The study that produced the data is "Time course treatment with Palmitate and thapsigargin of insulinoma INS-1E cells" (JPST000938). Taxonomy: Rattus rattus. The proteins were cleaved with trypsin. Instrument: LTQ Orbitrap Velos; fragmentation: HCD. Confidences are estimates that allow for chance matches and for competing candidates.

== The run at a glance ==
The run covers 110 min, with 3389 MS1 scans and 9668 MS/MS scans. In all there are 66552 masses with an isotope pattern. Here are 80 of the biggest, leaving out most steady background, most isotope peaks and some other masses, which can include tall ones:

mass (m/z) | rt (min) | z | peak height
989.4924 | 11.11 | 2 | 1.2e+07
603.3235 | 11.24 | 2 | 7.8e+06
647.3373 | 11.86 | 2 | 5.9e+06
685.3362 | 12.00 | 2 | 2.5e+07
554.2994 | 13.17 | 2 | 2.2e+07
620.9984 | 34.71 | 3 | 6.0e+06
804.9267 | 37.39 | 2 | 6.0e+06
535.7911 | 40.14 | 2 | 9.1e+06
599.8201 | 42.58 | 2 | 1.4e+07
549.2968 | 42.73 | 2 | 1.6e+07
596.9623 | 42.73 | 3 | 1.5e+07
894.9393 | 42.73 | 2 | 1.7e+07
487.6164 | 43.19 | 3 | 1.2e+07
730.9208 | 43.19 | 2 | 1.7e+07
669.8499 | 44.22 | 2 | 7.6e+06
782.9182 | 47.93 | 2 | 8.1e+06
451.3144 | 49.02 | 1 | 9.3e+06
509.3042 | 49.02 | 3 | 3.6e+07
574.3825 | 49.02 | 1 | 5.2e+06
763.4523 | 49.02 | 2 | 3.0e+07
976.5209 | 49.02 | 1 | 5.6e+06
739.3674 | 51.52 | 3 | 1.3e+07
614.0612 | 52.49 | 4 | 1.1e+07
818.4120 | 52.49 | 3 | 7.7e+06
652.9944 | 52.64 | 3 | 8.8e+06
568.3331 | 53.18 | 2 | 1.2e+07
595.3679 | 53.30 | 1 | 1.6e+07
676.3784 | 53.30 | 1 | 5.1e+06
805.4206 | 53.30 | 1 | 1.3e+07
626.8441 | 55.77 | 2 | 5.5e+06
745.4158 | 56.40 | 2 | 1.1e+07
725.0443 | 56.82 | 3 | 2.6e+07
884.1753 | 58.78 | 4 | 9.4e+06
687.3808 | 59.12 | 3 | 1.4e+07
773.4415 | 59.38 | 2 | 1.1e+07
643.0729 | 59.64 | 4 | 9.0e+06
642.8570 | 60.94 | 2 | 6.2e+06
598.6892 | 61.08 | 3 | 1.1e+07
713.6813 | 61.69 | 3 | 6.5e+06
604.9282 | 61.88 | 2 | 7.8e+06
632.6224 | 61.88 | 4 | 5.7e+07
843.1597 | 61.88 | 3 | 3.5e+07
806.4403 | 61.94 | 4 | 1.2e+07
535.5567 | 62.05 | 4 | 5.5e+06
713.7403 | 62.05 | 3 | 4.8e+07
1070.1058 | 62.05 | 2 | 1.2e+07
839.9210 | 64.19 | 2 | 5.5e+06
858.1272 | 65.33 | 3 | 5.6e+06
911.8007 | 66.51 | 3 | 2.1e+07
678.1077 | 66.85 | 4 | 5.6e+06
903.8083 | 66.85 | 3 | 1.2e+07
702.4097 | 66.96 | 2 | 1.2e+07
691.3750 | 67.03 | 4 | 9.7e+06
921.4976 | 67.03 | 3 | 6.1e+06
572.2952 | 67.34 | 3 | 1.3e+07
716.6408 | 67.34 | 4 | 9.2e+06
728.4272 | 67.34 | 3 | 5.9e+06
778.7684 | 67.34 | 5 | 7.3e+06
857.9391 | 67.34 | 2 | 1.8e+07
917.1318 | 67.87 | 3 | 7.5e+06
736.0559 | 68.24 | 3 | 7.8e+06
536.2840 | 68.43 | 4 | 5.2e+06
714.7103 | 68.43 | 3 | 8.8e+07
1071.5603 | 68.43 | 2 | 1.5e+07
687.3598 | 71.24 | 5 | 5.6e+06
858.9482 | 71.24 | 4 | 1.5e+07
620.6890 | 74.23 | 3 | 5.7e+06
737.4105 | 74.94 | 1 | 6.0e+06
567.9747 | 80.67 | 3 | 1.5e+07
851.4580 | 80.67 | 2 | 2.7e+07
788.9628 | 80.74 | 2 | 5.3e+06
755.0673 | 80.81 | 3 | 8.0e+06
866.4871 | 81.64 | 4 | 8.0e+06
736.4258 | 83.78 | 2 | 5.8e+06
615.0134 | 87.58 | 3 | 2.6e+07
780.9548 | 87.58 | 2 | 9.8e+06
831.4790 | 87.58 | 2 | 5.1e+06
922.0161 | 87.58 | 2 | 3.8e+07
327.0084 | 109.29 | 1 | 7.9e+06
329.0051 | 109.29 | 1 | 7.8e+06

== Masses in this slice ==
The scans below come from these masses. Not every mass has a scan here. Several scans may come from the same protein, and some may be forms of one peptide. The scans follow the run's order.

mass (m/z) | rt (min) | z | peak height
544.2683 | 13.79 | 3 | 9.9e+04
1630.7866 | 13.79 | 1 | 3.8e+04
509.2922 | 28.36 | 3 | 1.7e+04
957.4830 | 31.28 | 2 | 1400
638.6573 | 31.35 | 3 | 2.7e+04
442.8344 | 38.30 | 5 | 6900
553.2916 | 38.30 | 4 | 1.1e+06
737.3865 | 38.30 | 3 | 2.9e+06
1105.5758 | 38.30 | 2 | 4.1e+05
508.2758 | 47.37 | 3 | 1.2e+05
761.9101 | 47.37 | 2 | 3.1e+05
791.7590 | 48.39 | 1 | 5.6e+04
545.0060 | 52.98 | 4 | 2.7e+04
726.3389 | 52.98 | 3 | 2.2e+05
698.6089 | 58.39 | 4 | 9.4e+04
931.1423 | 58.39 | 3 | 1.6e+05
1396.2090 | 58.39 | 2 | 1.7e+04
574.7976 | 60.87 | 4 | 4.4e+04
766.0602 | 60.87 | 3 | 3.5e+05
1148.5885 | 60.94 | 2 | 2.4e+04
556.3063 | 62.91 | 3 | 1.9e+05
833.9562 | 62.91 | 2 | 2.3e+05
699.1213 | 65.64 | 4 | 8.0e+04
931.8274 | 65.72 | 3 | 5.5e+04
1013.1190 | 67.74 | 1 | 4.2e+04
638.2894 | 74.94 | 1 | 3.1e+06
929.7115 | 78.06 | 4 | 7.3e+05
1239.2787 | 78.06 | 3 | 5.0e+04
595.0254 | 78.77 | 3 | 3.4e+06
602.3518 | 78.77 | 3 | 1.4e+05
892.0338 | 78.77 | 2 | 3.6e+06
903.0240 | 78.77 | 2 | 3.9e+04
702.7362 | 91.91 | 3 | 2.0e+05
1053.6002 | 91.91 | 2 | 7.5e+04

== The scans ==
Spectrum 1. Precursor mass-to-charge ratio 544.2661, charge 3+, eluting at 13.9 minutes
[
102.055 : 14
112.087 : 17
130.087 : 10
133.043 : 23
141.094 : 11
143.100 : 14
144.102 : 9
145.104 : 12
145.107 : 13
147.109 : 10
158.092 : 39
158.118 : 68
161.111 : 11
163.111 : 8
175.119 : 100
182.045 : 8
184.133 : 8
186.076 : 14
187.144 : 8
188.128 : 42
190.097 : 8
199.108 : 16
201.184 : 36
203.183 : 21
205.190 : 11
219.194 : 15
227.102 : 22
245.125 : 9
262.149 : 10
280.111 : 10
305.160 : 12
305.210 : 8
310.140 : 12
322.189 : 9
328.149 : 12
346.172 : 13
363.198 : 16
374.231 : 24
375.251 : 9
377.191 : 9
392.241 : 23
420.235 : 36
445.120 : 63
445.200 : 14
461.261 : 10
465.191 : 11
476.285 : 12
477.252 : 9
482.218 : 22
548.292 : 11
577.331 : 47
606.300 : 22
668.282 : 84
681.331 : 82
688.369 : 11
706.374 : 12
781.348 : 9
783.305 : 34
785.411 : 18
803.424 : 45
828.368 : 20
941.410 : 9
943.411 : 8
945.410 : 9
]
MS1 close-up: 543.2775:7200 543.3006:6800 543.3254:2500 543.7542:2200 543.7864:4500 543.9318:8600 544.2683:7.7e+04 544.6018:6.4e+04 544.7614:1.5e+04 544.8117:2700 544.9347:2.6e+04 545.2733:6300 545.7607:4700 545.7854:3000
Shortlist:
* (+304.21)-SSSDM(+15.99)PETITSR - 0.99
Source protein: Histocompatibility 13 (Predicted), isoform CRA_d (Hm13, A6KHP9, Rattus norvegicus)
Matched peaks: 102.055 [Imm-E] | 112.087 [Imm-R-NH3] | 158.092 [y1-NH3] | 175.119 [y1] | 245.125 [y2-NH3] | 262.149 [y2] | 305.210 [whole tag] | 310.140 [int. PET-H2O] | 328.149 [int. PET] | 346.172 [y3-NH3] | 363.198 [y3] | 392.241 [b1] | 461.261 [b2-H2O] | 476.285 [y4] | 548.292 [b3-H2O] | 577.331 [y5] | 681.331 [b4] | 688.369 [y6-H2O] | 706.374 [y6] | 785.411 [y7-H2O] | 803.424 [y7] | 828.368 [b5]

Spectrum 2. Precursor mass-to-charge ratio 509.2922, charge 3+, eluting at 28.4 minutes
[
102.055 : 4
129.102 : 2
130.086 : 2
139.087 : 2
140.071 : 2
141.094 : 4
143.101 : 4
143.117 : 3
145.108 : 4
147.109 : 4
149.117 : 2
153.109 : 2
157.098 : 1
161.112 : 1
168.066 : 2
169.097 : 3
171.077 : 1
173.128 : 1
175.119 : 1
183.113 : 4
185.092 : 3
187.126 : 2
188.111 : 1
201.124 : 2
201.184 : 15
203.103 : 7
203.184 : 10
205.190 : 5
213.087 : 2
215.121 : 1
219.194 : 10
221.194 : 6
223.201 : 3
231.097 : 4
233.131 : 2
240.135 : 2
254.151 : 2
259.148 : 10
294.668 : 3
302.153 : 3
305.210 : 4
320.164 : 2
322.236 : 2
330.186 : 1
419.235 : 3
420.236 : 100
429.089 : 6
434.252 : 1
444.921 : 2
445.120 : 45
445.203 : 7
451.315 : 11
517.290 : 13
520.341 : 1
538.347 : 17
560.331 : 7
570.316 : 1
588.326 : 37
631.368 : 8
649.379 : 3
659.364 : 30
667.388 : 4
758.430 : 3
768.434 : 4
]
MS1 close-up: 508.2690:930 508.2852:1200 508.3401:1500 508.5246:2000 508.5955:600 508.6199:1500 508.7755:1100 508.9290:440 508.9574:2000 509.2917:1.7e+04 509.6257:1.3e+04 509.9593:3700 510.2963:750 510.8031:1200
Shortlist:
* (+304.21)-DPAAVTESK(+304.21) - 0.99
Source protein: Histocompatibility 13 (Predicted), isoform CRA_d (Hm13, A6KHP9, Rattus norvegicus)
Matched peaks: 102.055 [Imm-E] | 169.097 [int. PA] | 173.128 [int. VT-CO] | 183.113 [int. VT-H2O] | 201.124 [int. VT] | 203.103 [int. TE-CO] | 213.087 [int. TE-H2O] | 231.097 [int. TE] | 240.135 [int. PAA] | 305.210 [whole tag] | 420.236 [b1] | 434.252 [y5 2+] | 451.315 [y1] | 517.290 [b2] | 520.341 [y2-H2O] | 538.347 [y2] | 560.331 [a3] | 570.316 [b3-H2O] | 588.326 [b3] | 631.368 [a4] | 649.379 [y3-H2O] | 659.364 [b4] | 667.388 [y3] | 758.430 [b5] | 768.434 [y4]

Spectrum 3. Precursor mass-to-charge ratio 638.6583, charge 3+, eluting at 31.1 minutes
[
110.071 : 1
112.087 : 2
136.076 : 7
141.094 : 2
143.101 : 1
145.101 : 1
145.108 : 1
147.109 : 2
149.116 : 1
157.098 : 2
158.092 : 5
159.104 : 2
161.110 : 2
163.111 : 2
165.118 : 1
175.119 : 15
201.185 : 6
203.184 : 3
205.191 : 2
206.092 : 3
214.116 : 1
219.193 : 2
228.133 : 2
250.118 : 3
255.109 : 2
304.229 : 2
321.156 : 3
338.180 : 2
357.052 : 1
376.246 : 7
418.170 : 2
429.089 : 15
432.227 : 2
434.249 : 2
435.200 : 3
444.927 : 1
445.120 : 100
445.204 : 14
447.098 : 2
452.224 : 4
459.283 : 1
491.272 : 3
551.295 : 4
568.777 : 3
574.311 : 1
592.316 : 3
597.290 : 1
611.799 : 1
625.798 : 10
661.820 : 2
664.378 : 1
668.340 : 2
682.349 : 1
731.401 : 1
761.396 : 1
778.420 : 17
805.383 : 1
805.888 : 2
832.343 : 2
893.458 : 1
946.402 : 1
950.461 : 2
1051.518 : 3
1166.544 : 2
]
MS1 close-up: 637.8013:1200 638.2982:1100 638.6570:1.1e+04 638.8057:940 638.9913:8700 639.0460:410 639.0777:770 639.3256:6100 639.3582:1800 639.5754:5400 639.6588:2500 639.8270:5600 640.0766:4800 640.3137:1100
Shortlist:
* (+304.21)-ATDRDTGDGGLVNYR - 0.99
Source protein: Cadherin-23 (Cdh23, P58365, Rattus norvegicus)
Matched peaks: 112.087 [Imm-R-NH3] | 136.076 [Imm-Y] | 158.092 [y1-NH3] | 175.119 [y1] | 228.133 [int. GGL] | 321.156 [y2-NH3] | 338.180 [y2] | 376.246 [b1] | 432.227 [b5 2+] | 435.200 [y3-NH3] | 452.224 [y3] | 459.283 [b2-H2O] | 551.295 [y4] | 568.777 [b8 2+] | 574.311 [b3-H2O] | 592.316 [b3] | 597.290 [b9 2+] | 625.798 [b10 2+] | 661.820 [y12 2+] | 664.378 [y5] | 682.349 [b11 2+] | 731.401 [b4-NH3] | 761.396 [y7-NH3] | 778.420 [y7] | 893.458 [y8] | 950.461 [y9] | 1051.518 [y10] | 1166.544 [y11]

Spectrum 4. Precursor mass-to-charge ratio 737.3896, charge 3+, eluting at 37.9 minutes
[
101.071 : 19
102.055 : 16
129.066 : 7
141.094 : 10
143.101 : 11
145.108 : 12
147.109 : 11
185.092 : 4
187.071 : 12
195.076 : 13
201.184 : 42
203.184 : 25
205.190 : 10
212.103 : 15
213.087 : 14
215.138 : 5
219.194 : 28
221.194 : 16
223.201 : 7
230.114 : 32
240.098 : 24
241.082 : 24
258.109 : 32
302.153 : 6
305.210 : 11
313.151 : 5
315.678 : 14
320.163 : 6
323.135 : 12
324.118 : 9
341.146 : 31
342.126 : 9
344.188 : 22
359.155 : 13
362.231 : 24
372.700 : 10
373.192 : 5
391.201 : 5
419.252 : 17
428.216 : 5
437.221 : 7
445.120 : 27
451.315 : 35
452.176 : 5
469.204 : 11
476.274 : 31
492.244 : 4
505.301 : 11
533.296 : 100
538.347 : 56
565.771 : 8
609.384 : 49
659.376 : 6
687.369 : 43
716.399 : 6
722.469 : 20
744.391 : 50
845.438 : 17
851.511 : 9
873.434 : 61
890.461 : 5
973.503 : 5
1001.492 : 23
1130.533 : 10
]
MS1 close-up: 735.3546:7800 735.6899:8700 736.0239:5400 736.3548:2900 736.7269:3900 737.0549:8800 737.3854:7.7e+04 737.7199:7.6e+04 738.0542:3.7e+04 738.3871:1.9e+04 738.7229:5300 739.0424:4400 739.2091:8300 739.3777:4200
Shortlist:
* (+304.21)-GGGGPGGEQETQELASK(+304.21) - 0.99
Source protein: Transcriptional regulator protein Pur-beta (Purb, Q68A21, Rattus norvegicus)
Matched peaks: 101.071 [Imm-Q] | 102.055 [Imm-E] | 187.071 [int. GE] | 212.103 [int. GGP] | 230.114 [int. TQ] | 240.098 [int. EQ-H2O] | 258.109 [int. EQ] | 305.210 [whole tag] | 341.146 [int. PGGE] | 359.155 [int. QET] | 362.231 [b1] | 419.252 [b2] | 451.315 [y1] | 469.204 [int. PGGEQ] | 476.274 [b3] | 505.301 [a4] | 533.296 [b4] | 538.347 [y2] | 609.384 [y3] | 659.376 [a6] | 687.369 [b6] | 716.399 [a7] | 722.469 [y4] | 744.391 [b7] | 845.438 [a8] | 851.511 [y5] | 873.434 [b8] | 973.503 [a9] | 1001.492 [b9] | 1130.533 [b10]

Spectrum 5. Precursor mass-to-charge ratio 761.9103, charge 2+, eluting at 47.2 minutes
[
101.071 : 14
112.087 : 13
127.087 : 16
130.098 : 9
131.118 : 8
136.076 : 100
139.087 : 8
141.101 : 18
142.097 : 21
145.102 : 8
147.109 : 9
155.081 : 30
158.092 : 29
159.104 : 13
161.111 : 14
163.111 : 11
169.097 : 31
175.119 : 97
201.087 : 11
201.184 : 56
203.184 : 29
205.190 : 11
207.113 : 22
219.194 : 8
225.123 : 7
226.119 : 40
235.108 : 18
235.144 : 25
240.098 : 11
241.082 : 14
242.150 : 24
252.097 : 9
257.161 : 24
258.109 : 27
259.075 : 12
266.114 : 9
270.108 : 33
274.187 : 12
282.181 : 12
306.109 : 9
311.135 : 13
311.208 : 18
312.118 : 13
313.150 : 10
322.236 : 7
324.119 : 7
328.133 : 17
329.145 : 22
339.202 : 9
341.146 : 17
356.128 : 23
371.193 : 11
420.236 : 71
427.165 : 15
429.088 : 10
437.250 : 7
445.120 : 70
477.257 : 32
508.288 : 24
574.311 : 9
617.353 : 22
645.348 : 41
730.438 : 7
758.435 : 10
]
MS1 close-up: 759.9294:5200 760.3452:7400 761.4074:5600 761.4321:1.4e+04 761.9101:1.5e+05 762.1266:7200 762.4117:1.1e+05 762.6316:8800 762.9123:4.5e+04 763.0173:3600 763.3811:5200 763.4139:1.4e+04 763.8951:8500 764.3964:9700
Shortlist:
* (+304.21)-N(+0.98)GPALQEAYVR - 0.99
Source protein: Drebrin-like protein (Dbnl, Q9JHL4, Rattus norvegicus)
Matched peaks: 101.071 [Imm-Q] | 112.087 [Imm-R-NH3] | 136.076 [Imm-Y] | 158.092 [y1-NH3] | 175.119 [y1] | 226.119 [int. GPA] | 257.161 [y2-NH3] | 274.187 [y2] | 282.181 [int. PAL] | 311.135 [int. QEA-H2O] | 329.145 [int. QEA] | 339.202 [int. GPAL] | 371.193 [int. LQE] | 420.236 [b1] | 437.250 [y3] | 477.257 [b2] | 508.288 [y4] | 574.311 [b3] | 617.353 [a4] | 645.348 [b4] | 730.438 [a5] | 758.435 [b5]

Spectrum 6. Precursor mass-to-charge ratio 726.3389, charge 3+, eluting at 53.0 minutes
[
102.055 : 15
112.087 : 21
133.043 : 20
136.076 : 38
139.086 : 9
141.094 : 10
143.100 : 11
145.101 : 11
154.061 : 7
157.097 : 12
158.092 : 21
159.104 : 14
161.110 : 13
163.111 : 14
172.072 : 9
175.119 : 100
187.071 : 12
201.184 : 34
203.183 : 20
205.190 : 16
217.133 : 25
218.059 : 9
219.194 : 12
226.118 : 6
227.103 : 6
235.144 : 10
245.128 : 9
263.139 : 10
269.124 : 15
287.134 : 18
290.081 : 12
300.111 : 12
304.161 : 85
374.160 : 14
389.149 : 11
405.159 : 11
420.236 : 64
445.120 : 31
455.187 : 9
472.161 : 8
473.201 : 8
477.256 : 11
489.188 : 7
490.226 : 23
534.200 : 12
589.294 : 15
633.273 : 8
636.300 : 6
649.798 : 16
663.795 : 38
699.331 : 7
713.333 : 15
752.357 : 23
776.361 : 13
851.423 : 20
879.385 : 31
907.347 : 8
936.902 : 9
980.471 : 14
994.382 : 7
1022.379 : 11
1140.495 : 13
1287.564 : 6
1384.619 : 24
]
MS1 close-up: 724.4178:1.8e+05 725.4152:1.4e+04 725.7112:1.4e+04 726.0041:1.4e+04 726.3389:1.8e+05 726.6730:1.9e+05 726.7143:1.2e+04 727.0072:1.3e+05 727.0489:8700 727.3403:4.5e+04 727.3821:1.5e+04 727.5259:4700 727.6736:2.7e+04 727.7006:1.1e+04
Shortlist:
* (+304.21)-N(+0.98)GC(+57.02)RPFC(+57.02)EVYVGEER - 0.99
Source protein: Cyclin-G-associated kinase (Gak, P97874, Rattus norvegicus)
Matched peaks: 102.055 [Imm-E] | 112.087 [Imm-R-NH3] | 133.043 [Imm-C(cam)] | 136.076 [Imm-Y] | 157.097 [int. VG] | 158.092 [y1-NH3] | 175.119 [y1] | 187.071 [int. GE] | 217.133 [int. PF-CO] | 218.059 [int. GC(+57.02)] | 235.144 [int. VY-CO] | 245.128 [int. PF] | 263.139 [int. VY] | 287.134 [y2-NH3] | 290.081 [int. C(+57.02)E] | 304.161 [y2] | 374.160 [int. GC(+57.02)R] | 389.149 [int. C(+57.02)EV] | 405.159 [int. PFC(+57.02)] | 420.236 [b1] | 473.201 [y4-NH3] | 477.256 [b2] | 490.226 [y4] | 534.200 [int. PFC(+57.02)E] | 589.294 [y5] | 633.273 [int. PFC(+57.02)EV] | 663.795 [b8 2+] | 713.333 [b9 2+] | 752.357 [y6] | 776.361 [b4-NH3] | 851.423 [y7] | 879.385 [y14 2+] | 980.471 [y8] | 1140.495 [y9] | 1287.564 [y10] | 1384.619 [y11]

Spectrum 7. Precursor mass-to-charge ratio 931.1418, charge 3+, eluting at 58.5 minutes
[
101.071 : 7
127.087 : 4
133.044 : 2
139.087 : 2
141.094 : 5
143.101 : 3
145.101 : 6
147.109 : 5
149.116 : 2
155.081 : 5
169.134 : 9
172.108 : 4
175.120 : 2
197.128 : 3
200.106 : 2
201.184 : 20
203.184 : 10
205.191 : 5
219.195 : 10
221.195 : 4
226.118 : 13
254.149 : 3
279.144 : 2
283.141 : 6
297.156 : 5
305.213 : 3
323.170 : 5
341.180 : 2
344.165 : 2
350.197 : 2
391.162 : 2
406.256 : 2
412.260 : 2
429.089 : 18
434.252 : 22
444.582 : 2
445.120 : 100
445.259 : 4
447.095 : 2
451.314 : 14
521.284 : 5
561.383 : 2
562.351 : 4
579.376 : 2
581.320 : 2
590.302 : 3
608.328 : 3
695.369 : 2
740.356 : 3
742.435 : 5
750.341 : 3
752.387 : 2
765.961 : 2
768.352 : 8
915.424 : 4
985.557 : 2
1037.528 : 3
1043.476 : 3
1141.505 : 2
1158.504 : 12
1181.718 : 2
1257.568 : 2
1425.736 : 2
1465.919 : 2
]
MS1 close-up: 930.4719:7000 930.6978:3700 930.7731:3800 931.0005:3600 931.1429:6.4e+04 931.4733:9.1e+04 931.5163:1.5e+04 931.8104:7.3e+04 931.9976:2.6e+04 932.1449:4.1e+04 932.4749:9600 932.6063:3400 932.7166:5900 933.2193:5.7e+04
Shortlist:
* (+304.21)-ESSC(+57.02)FQDVGPQAPVGSVYQK(+304.21) - 0.99
Source protein: Drebrin-like protein (Dbnl, Q9JHL4, Rattus norvegicus)
Matched peaks: 101.071 [Imm-Q] | 133.044 [Imm-C(cam)] | 254.149 [int. VGP] | 283.141 [int. GPQ] | 297.156 [int. PQA] | 305.213 [whole tag] | 341.180 [int. PVGS] | 391.162 [int. FQD] | 406.256 [a1] | 434.252 [b1] | 451.314 [y1] | 521.284 [b2] | 562.351 [y2-NH3] | 579.376 [y2] | 590.302 [b3-H2O] | 608.328 [b3] | 740.356 [a4] | 742.435 [y3] | 750.341 [b4-H2O] | 768.352 [b4] | 915.424 [b5] | 985.557 [y6] | 1043.476 [b6] | 1141.505 [b7-NH3] | 1158.504 [b7] | 1257.568 [b8]

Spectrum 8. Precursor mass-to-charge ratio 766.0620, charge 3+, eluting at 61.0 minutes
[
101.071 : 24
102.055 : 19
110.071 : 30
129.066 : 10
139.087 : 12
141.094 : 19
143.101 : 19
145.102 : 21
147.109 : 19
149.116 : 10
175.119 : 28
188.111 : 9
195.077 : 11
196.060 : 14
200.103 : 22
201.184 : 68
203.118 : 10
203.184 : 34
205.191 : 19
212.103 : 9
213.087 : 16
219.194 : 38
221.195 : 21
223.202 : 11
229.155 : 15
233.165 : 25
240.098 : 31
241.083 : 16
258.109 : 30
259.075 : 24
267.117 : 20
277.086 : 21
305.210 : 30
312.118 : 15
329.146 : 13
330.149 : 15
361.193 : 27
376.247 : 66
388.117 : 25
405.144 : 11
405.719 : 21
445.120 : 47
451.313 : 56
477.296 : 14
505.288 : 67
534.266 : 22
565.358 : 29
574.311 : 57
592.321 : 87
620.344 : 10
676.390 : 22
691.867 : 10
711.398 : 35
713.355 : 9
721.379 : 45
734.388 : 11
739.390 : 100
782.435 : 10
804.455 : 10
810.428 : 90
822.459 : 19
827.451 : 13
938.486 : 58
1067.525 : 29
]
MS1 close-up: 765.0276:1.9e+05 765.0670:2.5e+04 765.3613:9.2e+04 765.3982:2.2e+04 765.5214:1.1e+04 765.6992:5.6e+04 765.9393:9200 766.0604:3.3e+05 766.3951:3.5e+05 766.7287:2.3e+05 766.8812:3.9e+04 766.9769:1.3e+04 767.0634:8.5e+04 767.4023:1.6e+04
Shortlist:
* (+304.21)-AESFAQEM(+15.99)FIEQNK(+304.21) - 0.99
Source protein: Shootin-1 (Shtn1, A0MZ67, Rattus norvegicus)
Matched peaks: 101.071 [Imm-Q] | 102.055 [Imm-E] | 200.103 [int. AQ] | 240.098 [int. QE-H2O] | 258.109 [int. QE] | 259.075 [int. EM(+15.99)-H2O] | 277.086 [int. EM(+15.99)] | 305.210 [whole tag] | 329.146 [int. AQE] | 376.247 [b1] | 405.144 [int. QEM(+15.99)] | 451.313 [y1] | 477.296 [a2] | 505.288 [b2] | 565.358 [y2] | 574.311 [b3-H2O] | 592.321 [b3] | 676.390 [y3-NH3] | 711.398 [a4] | 721.379 [b4-H2O] | 739.390 [b4] | 782.435 [a5] | 804.455 [y4-H2O] | 810.428 [b5] | 822.459 [y4] | 938.486 [b6] | 1067.525 [b7]

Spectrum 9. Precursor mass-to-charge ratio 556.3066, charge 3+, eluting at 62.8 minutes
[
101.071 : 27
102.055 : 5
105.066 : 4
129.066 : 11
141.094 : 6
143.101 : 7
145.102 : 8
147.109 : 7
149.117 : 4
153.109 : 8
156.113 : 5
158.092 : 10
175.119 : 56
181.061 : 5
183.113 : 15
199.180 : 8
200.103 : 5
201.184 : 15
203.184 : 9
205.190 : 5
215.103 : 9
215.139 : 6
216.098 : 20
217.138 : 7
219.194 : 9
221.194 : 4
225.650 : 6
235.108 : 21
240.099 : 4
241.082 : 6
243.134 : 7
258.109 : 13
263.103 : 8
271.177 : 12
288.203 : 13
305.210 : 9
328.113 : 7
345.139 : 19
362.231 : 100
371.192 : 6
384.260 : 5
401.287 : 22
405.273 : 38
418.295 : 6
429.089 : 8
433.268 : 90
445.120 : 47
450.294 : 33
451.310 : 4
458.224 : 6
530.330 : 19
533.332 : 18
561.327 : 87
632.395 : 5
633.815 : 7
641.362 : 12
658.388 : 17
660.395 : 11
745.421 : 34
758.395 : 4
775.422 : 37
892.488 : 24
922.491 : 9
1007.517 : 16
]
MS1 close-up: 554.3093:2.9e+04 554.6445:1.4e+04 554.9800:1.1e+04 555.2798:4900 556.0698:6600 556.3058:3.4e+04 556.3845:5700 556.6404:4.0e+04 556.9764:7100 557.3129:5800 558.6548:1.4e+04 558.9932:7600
Shortlist:
* (+304.21)-GAQVDFSQELIR - 0.99
Source protein: Iron-sulfur cluster assembly 2 homolog, mitochondrial (Isca2, A0A8I5ZSL2, Rattus norvegicus)
Matched peaks: 101.071 [Imm-Q] | 102.055 [Imm-E] | 158.092 [y1-NH3] | 175.119 [y1] | 200.103 [int. AQ] | 215.103 [int. VD] | 215.139 [int. EL-CO] | 216.098 [int. SQ] | 235.108 [int. FS] | 240.099 [int. QE-H2O] | 243.134 [int. EL] | 258.109 [int. QE] | 263.103 [int. DF] | 271.177 [y2-NH3] | 288.203 [y2] | 305.210 [whole tag] | 345.139 [int. SQE] | 362.231 [b1] | 371.192 [int. QEL] | 384.260 [y3-NH3] | 401.287 [y3] | 405.273 [a2] | 433.268 [b2] | 458.224 [int. SQEL] | 530.330 [y4] | 533.332 [a3] | 561.327 [b3] | 632.395 [a4] | 641.362 [y5-NH3] | 658.388 [y5] | 660.395 [b4] | 745.421 [y6] | 758.395 [b5-NH3] | 775.422 [b5] | 892.488 [y7] | 922.491 [b6] | 1007.517 [y8]

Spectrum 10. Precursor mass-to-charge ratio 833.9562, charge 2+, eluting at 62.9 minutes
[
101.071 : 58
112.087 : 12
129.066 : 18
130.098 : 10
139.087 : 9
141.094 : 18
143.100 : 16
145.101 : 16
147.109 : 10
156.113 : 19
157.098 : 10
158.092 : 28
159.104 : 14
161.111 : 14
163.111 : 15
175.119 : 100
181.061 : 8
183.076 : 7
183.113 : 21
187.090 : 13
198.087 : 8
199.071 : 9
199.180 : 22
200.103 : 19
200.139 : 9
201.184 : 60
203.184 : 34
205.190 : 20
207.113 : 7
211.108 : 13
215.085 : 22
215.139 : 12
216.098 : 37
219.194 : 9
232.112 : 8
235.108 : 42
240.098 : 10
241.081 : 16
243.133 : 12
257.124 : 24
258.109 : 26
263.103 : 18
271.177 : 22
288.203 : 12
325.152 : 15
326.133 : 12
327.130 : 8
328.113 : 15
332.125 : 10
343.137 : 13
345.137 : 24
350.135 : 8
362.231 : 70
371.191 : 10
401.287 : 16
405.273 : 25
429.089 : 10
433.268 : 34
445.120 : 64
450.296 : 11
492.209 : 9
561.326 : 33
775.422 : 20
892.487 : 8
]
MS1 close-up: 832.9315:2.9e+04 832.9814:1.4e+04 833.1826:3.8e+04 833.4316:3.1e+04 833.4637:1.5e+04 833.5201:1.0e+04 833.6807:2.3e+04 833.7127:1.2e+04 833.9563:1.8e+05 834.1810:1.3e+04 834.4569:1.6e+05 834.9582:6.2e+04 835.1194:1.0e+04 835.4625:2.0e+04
The same neutral mass as scan 9, in a different charge state and at about the same time. The peaks in common include scan 9's b1, b2, b3, b5, y1, y2, y3 and y7.
Shortlist:
* (+304.21)-GAQVDFSQELIR - 0.99
Source protein: Iron-sulfur cluster assembly 2 homolog, mitochondrial (Isca2, A0A8I5ZSL2, Rattus norvegicus)
Matched peaks: 101.071 [Imm-Q] | 112.087 [Imm-R-NH3] | 158.092 [y1-NH3] | 175.119 [y1] | 271.177 [y2-NH3] | 288.203 [y2] | 327.130 [int. SQE-H2O] | 332.125 [int. DFS-H2O] | 345.137 [int. SQE] | 350.135 [int. DFS] | 362.231 [b1] | 371.191 [int. QEL] | 401.287 [y3] | 405.273 [a2] | 433.268 [b2] | 492.209 [int. FSQE] | 561.326 [b3] | 775.422 [b5] | 892.487 [y7]

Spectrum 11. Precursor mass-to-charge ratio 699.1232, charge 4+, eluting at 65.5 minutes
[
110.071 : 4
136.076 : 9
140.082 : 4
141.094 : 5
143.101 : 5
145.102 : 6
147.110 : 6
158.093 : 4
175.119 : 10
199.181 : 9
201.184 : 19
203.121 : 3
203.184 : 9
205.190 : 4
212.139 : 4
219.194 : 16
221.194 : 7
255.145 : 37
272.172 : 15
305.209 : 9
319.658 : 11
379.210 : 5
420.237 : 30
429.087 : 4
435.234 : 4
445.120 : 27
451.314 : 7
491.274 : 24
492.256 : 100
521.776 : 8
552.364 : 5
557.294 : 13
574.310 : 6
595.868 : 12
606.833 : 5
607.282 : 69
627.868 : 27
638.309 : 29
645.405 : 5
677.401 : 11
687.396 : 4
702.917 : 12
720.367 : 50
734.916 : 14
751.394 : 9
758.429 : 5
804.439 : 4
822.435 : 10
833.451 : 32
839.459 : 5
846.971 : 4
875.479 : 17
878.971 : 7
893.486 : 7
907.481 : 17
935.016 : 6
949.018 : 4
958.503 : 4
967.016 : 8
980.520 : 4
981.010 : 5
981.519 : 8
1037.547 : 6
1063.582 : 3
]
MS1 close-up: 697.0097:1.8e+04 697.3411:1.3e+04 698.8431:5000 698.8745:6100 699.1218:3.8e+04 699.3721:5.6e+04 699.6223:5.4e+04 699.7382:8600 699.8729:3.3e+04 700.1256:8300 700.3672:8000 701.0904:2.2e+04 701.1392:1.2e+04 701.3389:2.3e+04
Shortlist:
* (+304.21)-DAM(+15.99)LAK(+304.21)VDSSNGFLIDGYPR - 0.99
Source protein: Adenylate kinase isoenzyme 1 (Ak1, P39069, Rattus norvegicus)
Matched peaks: 136.076 [Imm-Y] | 158.093 [y1-NH3] | 175.119 [y1] | 255.145 [y2-NH3] | 272.172 [y2] | 305.209 [whole tag] | 420.237 [b1] | 435.234 [y3] | 491.274 [b2] | 492.256 [y4] | 574.310 [b3-CH4SO] | 607.282 [y5] | 627.868 [b6 2+] | 638.309 [b3] | 677.401 [b7 2+] | 687.396 [b4-CH4SO] | 720.367 [y6] | 734.916 [b8 2+] | 751.394 [b4] | 758.429 [b5-CH4SO] | 822.435 [b5] | 833.451 [y7] | 878.971 [b11 2+] | 907.481 [b12 2+] | 980.520 [y8] | 981.010 [b13 2+] | 981.519 [b13 2+ 13C] | 1037.547 [y9]

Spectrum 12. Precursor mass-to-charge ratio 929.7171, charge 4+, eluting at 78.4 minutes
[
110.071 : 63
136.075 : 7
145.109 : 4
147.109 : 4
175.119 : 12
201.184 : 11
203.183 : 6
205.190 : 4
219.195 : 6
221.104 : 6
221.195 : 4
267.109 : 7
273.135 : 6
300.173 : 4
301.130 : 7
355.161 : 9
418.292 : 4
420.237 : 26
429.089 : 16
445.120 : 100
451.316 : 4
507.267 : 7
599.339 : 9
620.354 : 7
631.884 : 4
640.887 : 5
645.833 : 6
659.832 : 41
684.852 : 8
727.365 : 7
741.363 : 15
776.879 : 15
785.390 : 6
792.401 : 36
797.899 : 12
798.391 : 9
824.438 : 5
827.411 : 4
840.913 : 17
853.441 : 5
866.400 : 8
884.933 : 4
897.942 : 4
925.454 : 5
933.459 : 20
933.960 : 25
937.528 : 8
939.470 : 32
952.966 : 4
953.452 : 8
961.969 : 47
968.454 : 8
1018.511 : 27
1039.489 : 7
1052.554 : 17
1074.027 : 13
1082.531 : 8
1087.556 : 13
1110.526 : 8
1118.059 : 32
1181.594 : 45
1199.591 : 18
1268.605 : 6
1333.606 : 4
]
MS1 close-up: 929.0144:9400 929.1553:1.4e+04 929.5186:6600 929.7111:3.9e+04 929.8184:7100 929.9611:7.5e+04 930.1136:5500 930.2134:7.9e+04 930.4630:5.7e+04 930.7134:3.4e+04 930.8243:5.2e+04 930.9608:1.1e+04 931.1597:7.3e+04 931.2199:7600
Shortlist:
* (+304.21)-DSLGDFIEHYAQLGPSSPEQLAAGAEEGGGPRR - 0.90
Source protein: Transcriptional regulator protein Pur-beta (Purb, Q68A21, Rattus norvegicus)
Matched peaks: 110.071 [Imm-H] | 136.075 [Imm-Y] | 175.119 [y1] | 267.109 [int. EH] | 273.135 [int. HY-CO] | 300.173 [y6 2+] | 301.130 [int. HY] | 355.161 [int. PEQ] | 420.237 [b1] | 507.267 [b2] | 599.339 [y6] | 620.354 [b3] | 659.832 [b9 2+] | 684.852 [y14 2+] | 741.363 [b10 2+] | 776.879 [b11 2+] | 792.401 [b5] | 797.899 [y16 2+] | 798.391 [y16 2+ 13C] | 840.913 [b12 2+] | 884.933 [y18 2+] | 925.454 [prec-NH3 4+] | 933.459 [y19 2+] | 933.960 [y19 2+ 13C] | 939.470 [b6] | 952.966 [y20-H2O 2+] | 953.452 [y20-NH3 2+] | 961.969 [y20 2+] | 968.454 [y10-NH3] | 1018.511 [y21 2+] | 1039.489 [y11-NH3] | 1052.554 [b7] | 1074.027 [y22-NH3 2+] | 1082.531 [y22 2+] | 1110.526 [y12-NH3] | 1118.059 [y23 2+] | 1181.594 [b8] | 1199.591 [y24 2+]

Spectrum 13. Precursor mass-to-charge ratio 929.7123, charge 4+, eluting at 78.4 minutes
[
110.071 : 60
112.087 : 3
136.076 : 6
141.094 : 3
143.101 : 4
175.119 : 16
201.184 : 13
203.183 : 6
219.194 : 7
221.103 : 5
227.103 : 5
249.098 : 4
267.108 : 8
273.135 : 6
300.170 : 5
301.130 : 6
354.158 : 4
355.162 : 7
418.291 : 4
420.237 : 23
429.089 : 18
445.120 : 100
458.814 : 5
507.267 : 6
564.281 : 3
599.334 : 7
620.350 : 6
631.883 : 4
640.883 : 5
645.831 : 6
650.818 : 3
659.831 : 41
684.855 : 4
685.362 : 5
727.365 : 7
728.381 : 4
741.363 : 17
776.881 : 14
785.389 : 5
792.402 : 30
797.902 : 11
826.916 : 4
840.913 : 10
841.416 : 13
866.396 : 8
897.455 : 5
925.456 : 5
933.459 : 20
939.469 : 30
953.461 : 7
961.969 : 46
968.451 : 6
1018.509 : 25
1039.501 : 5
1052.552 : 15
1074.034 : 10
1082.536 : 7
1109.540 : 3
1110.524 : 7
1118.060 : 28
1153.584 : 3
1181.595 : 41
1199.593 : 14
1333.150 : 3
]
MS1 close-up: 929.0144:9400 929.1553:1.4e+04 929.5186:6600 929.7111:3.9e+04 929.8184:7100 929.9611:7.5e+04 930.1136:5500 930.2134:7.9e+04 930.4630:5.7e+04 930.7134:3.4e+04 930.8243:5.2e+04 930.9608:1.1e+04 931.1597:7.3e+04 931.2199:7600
Same precursor as scan 12 and at about the same time. Recurring here: scan 12's y14 2+, y16 2+, y19 2+, y20 2+, y21 2+, y22 2+, y23 2+ and y24 2+.
Shortlist:
* (+304.21)-DSLGDFIEHYAQLGPSSPEQLAAGAEEGGGPRR - 0.99
Source protein: Transcriptional regulator protein Pur-beta (Purb, Q68A21, Rattus norvegicus)
Matched peaks: 110.071 [Imm-H] | 112.087 [Imm-R-NH3] | 136.076 [Imm-Y] | 175.119 [y1] | 227.103 [int. PE] | 249.098 [int. EH-H2O] | 267.108 [int. EH] | 273.135 [int. HY-CO] | 300.170 [y6 2+] | 301.130 [int. HY] | 355.162 [int. PEQ] | 420.237 [b1] | 507.267 [b2] | 564.281 [y12 2+] | 599.334 [y6] | 620.350 [b3] | 650.818 [b9-H2O 2+] | 659.831 [b9 2+] | 684.855 [y14 2+] | 685.362 [y14 2+ 13C] | 728.381 [y7] | 741.363 [b10 2+] | 776.881 [b11 2+] | 792.402 [b5] | 797.902 [y16 2+] | 840.913 [b12 2+] | 841.416 [y17 2+] | 897.455 [b13 2+] | 925.456 [prec-NH3 4+] | 933.459 [y19 2+] | 939.469 [b6] | 953.461 [y20-NH3 2+] | 961.969 [y20 2+] | 968.451 [y10-NH3] | 1018.509 [y21 2+] | 1039.501 [y11-NH3] | 1052.552 [b7] | 1074.034 [y22-NH3 2+] | 1082.536 [y22 2+] | 1109.540 [y12-H2O] | 1110.524 [y12-NH3] | 1118.060 [y23 2+] | 1181.595 [b8] | 1199.593 [y24 2+]

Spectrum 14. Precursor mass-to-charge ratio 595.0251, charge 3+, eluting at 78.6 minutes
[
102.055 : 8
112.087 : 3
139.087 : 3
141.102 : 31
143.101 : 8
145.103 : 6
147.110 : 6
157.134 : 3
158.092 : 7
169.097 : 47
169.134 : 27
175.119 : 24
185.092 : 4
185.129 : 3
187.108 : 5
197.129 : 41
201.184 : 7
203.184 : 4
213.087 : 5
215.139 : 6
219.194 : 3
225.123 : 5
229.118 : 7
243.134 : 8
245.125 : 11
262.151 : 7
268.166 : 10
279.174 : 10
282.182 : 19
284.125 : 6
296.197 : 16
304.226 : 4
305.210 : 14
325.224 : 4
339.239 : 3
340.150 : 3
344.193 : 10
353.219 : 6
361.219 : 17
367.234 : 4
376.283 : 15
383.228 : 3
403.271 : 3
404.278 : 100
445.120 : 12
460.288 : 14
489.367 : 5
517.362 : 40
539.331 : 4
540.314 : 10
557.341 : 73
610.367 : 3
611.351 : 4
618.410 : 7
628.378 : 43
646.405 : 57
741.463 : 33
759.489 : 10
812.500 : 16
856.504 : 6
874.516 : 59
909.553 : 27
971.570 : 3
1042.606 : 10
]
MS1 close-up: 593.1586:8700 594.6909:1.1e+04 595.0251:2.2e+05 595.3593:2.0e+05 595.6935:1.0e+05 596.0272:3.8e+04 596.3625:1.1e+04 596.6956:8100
Shortlist:
* (+304.21)-VLELDPALAPVVSR - 0.99
Source protein: AH receptor-interacting protein (Aip, Q5FWY5, Rattus norvegicus)
Matched peaks: 102.055 [Imm-E] | 112.087 [Imm-R-NH3] | 141.102 [int. PA-CO] | 157.134 [int. AL-CO] | 158.092 [y1-NH3] | 169.097 [int. PA] | 169.134 [int. PV-CO] | 175.119 [y1] | 185.092 [int. DP-CO] | 185.129 [int. AL] | 187.108 [int. VS] | 197.129 [int. PV] | 213.087 [int. DP] | 215.139 [int. LE-CO] | 225.123 [int. LE-H2O] | 229.118 [int. LD] | 243.134 [int. LE] | 245.125 [y2-NH3] | 262.151 [y2] | 268.166 [int. APV] | 279.174 [y5 2+] | 282.182 [int. PAL] | 284.125 [int. DPA] | 296.197 [int. PVV] | 305.210 [whole tag] | 344.193 [y3-NH3] | 353.219 [int. PALA] | 361.219 [y3] | 367.234 [int. APVV] | 376.283 [a1] | 383.228 [int. PVVS] | 404.278 [b1] | 460.288 [y4] | 489.367 [a2] | 517.362 [b2] | 539.331 [y5-H2O] | 540.314 [y5-NH3] | 557.341 [y5] | 610.367 [y6-H2O] | 611.351 [y6-NH3] | 618.410 [a3] | 628.378 [y6] | 646.405 [b3] | 741.463 [y7] | 759.489 [b4] | 812.500 [y8] | 856.504 [b5-H2O] | 874.516 [b5] | 909.553 [y9] | 971.570 [b6] | 1042.606 [b7]

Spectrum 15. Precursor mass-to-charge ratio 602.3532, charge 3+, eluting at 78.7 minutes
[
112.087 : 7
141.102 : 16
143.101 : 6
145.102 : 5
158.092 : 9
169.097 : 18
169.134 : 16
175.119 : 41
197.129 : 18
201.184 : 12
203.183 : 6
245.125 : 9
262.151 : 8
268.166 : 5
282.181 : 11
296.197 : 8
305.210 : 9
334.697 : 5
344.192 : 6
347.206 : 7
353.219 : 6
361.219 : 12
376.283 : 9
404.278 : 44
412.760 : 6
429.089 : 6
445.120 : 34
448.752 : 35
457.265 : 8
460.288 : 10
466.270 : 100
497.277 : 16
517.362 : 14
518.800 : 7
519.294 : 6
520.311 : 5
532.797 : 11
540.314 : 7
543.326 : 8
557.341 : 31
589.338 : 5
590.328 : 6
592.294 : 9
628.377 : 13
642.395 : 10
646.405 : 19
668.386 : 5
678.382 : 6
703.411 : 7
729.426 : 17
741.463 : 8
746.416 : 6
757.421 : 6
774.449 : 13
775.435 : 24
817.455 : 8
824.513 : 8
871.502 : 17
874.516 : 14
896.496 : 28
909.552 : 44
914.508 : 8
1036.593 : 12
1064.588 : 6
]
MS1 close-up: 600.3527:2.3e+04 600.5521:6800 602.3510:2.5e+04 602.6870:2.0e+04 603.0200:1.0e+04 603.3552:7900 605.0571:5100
Compared with scan 14, the neutral mass is about 21.98 Da heavier. Shared peaks include scan 14's y1, y2, y3, y4, y5, y6, y7 and y9. Shifted by that mass: that scan's b3 to 668.386, b5 to 896.496, b7 to 1064.588.
Shortlist:
* (+304.21)-VLELDPALAPVVSR with a sodium ion in place of a proton (+21.982 Da); the site is not settled - 0.90
Source protein: AH receptor-interacting protein (Aip, Q5FWY5, Rattus norvegicus)
Matched peaks: 112.087 [Imm-R-NH3] | 158.092 [y1-NH3] | 175.119 [y1] | 245.125 [y2-NH3] | 262.151 [y2] | 268.166 [int. APV] | 282.181 [int. PAL] | 296.197 [int. PVV] | 305.210 [whole tag] | 344.192 [y3-NH3] | 353.219 [int. PALA] | 361.219 [y3] | 376.283 [a1] | 404.278 [b1] | 460.288 [y4] | 517.362 [b2] | 540.314 [y5-NH3] | 557.341 [y5] | 628.377 [y6] | 668.386 [b3] | 741.463 [y7] | 896.496 [b5] | 909.552 [y9] | 1036.593 [a7] | 1064.588 [b7]

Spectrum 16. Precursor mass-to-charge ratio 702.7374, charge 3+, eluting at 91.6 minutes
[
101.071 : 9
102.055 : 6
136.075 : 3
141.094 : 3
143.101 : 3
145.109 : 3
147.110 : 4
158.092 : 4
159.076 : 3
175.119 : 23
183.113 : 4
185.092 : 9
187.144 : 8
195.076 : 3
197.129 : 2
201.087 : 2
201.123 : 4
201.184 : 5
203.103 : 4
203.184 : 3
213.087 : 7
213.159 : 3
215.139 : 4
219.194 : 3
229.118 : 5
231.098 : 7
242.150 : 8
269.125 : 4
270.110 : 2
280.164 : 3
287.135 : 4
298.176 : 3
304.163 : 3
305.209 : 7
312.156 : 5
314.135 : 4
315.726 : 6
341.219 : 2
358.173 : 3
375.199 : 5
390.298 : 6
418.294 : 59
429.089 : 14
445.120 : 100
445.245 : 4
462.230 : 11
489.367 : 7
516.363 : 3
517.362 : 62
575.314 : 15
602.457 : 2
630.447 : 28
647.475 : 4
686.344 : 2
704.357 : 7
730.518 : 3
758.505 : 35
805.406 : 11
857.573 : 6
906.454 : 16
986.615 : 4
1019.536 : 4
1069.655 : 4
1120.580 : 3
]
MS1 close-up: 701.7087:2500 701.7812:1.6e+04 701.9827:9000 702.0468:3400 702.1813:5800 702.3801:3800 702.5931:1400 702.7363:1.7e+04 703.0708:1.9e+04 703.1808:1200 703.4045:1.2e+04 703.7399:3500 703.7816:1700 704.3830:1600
Shortlist:
* (+304.21)-LVLQVETLTTELSAER - 0.99
Source protein: Myosin heavy chain 14 (Myh14, A0A8I6A9A3, Rattus norvegicus)
Matched peaks: 101.071 [Imm-Q] | 102.055 [Imm-E] | 158.092 [y1-NH3] | 159.076 [int. SA] | 175.119 [y1] | 183.113 [int. LS-H2O] | 185.092 [int. TT-H2O] | 187.144 [int. TL-CO] | 197.129 [int. TL-H2O] | 201.087 [int. AE] | 201.123 [int. LS] | 203.103 [int. TT] | 213.087 [int. ET-H2O] | 213.159 [int. VL] | 215.139 [int. TL] | 229.118 [int. VE] | 231.098 [int. ET] | 242.150 [int. LQ] | 287.135 [y2-NH3] | 304.163 [y2] | 305.209 [whole tag] | 341.219 [int. VLQ] | 358.173 [y3-NH3] | 375.199 [y3] | 390.298 [a1] | 418.294 [b1] | 462.230 [y4] | 489.367 [a2] | 517.362 [b2] | 575.314 [y5] | 602.457 [a3] | 630.447 [b3] | 686.344 [y6-H2O] | 704.357 [y6] | 730.518 [a4] | 758.505 [b4] | 805.406 [y7] | 857.573 [b5] | 906.454 [y8] | 986.615 [b6] | 1019.536 [y9] | 1069.655 [b7-H2O] | 1120.580 [y10]

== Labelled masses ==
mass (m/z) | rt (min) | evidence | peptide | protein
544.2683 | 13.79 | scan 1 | (+304.21)-SSSDM(+15.99)PETITSR | Hm13
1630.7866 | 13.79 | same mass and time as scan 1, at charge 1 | (+304.21)-SSSDM(+15.99)PETITSR | Hm13
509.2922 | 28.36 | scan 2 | (+304.21)-DPAAVTESK(+304.21) | Hm13
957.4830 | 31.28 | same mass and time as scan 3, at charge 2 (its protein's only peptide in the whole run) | (+304.21)-ATDRDTGDGGLVNYR | Cdh23 (rests on one peptide)
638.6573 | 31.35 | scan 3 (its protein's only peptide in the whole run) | (+304.21)-ATDRDTGDGGLVNYR | Cdh23 (rests on one peptide)
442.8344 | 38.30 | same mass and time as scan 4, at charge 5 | (+304.21)-GGGGPGGEQETQELASK(+304.21) | Purb
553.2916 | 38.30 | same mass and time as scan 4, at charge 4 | (+304.21)-GGGGPGGEQETQELASK(+304.21) | Purb
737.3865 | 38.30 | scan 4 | (+304.21)-GGGGPGGEQETQELASK(+304.21) | Purb
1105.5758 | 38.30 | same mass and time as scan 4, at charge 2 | (+304.21)-GGGGPGGEQETQELASK(+304.21) | Purb
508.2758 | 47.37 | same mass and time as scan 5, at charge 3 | (+304.21)-N(+0.98)GPALQEAYVR | Dbnl
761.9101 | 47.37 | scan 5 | (+304.21)-N(+0.98)GPALQEAYVR | Dbnl
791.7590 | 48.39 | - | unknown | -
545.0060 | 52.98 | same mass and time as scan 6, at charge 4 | (+304.21)-N(+0.98)GC(+57.02)RPFC(+57.02)EVYVGEER | Gak
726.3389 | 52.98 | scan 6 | (+304.21)-N(+0.98)GC(+57.02)RPFC(+57.02)EVYVGEER | Gak
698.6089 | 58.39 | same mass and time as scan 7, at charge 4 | (+304.21)-ESSC(+57.02)FQDVGPQAPVGSVYQK(+304.21) | Dbnl
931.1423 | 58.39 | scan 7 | (+304.21)-ESSC(+57.02)FQDVGPQAPVGSVYQK(+304.21) | Dbnl
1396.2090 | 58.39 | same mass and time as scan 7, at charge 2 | (+304.21)-ESSC(+57.02)FQDVGPQAPVGSVYQK(+304.21) | Dbnl
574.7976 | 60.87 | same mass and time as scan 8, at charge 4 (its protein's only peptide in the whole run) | (+304.21)-AESFAQEM(+15.99)FIEQNK(+304.21) | Shtn1 (rests on one peptide)
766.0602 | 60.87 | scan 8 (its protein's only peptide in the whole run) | (+304.21)-AESFAQEM(+15.99)FIEQNK(+304.21) | Shtn1 (rests on one peptide)
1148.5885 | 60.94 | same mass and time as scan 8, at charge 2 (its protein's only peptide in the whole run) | (+304.21)-AESFAQEM(+15.99)FIEQNK(+304.21) | Shtn1 (rests on one peptide)
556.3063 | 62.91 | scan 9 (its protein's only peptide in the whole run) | (+304.21)-GAQVDFSQELIR | Isca2 (rests on one peptide)
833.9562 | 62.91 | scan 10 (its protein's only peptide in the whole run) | (+304.21)-GAQVDFSQELIR | Isca2 (rests on one peptide)
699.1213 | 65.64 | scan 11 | (+304.21)-DAM(+15.99)LAK(+304.21)VDSSNGFLIDGYPR | Ak1
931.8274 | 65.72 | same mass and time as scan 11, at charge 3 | (+304.21)-DAM(+15.99)LAK(+304.21)VDSSNGFLIDGYPR | Ak1
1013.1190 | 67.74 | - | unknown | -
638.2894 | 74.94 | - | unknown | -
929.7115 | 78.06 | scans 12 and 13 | (+304.21)-DSLGDFIEHYAQLGPSSPEQLAAGAEEGGGPRR | Purb
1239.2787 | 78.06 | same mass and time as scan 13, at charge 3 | (+304.21)-DSLGDFIEHYAQLGPSSPEQLAAGAEEGGGPRR | Purb
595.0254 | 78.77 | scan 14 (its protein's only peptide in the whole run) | (+304.21)-VLELDPALAPVVSR | Aip (rests on one peptide)
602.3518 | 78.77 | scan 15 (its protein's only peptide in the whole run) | (+304.21)-VLELDPALAPVVSR plus a sodium ion in place of a proton (+21.982 Da), site not determined | Aip (rests on one peptide)
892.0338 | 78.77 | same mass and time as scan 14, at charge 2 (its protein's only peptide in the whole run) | (+304.21)-VLELDPALAPVVSR | Aip (rests on one peptide)
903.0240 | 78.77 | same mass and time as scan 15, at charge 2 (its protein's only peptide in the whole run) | (+304.21)-VLELDPALAPVVSR, carrying a sodium ion in place of a proton (+21.982 Da) at an undetermined site | Aip (rests on one peptide)
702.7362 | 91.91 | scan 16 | (+304.21)-LVLQVETLTTELSAER | Myh14
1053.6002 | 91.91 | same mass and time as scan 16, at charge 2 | (+304.21)-LVLQVETLTTELSAER | Myh14

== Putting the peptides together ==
- Scans 1 and 2: 2 peptides of Histocompatibility 13 (Predicted), isoform CRA_d (Hm13, A6KHP9, Rattus norvegicus). These scans cover residues 62-73 and 353-361 of its 378 residues.
- Scans 4, 12 and 13: 2 peptides of Transcriptional regulator protein Pur-beta (Purb, Q68A21, Rattus norvegicus). These scans cover residues 24-40 and 88-120 of its 315 residues.
- Scans 5 and 7: 2 peptides of Drebrin-like protein (Dbnl, Q9JHL4, Rattus norvegicus). These scans cover residues 8-18 and 145-164 of its 436 residues.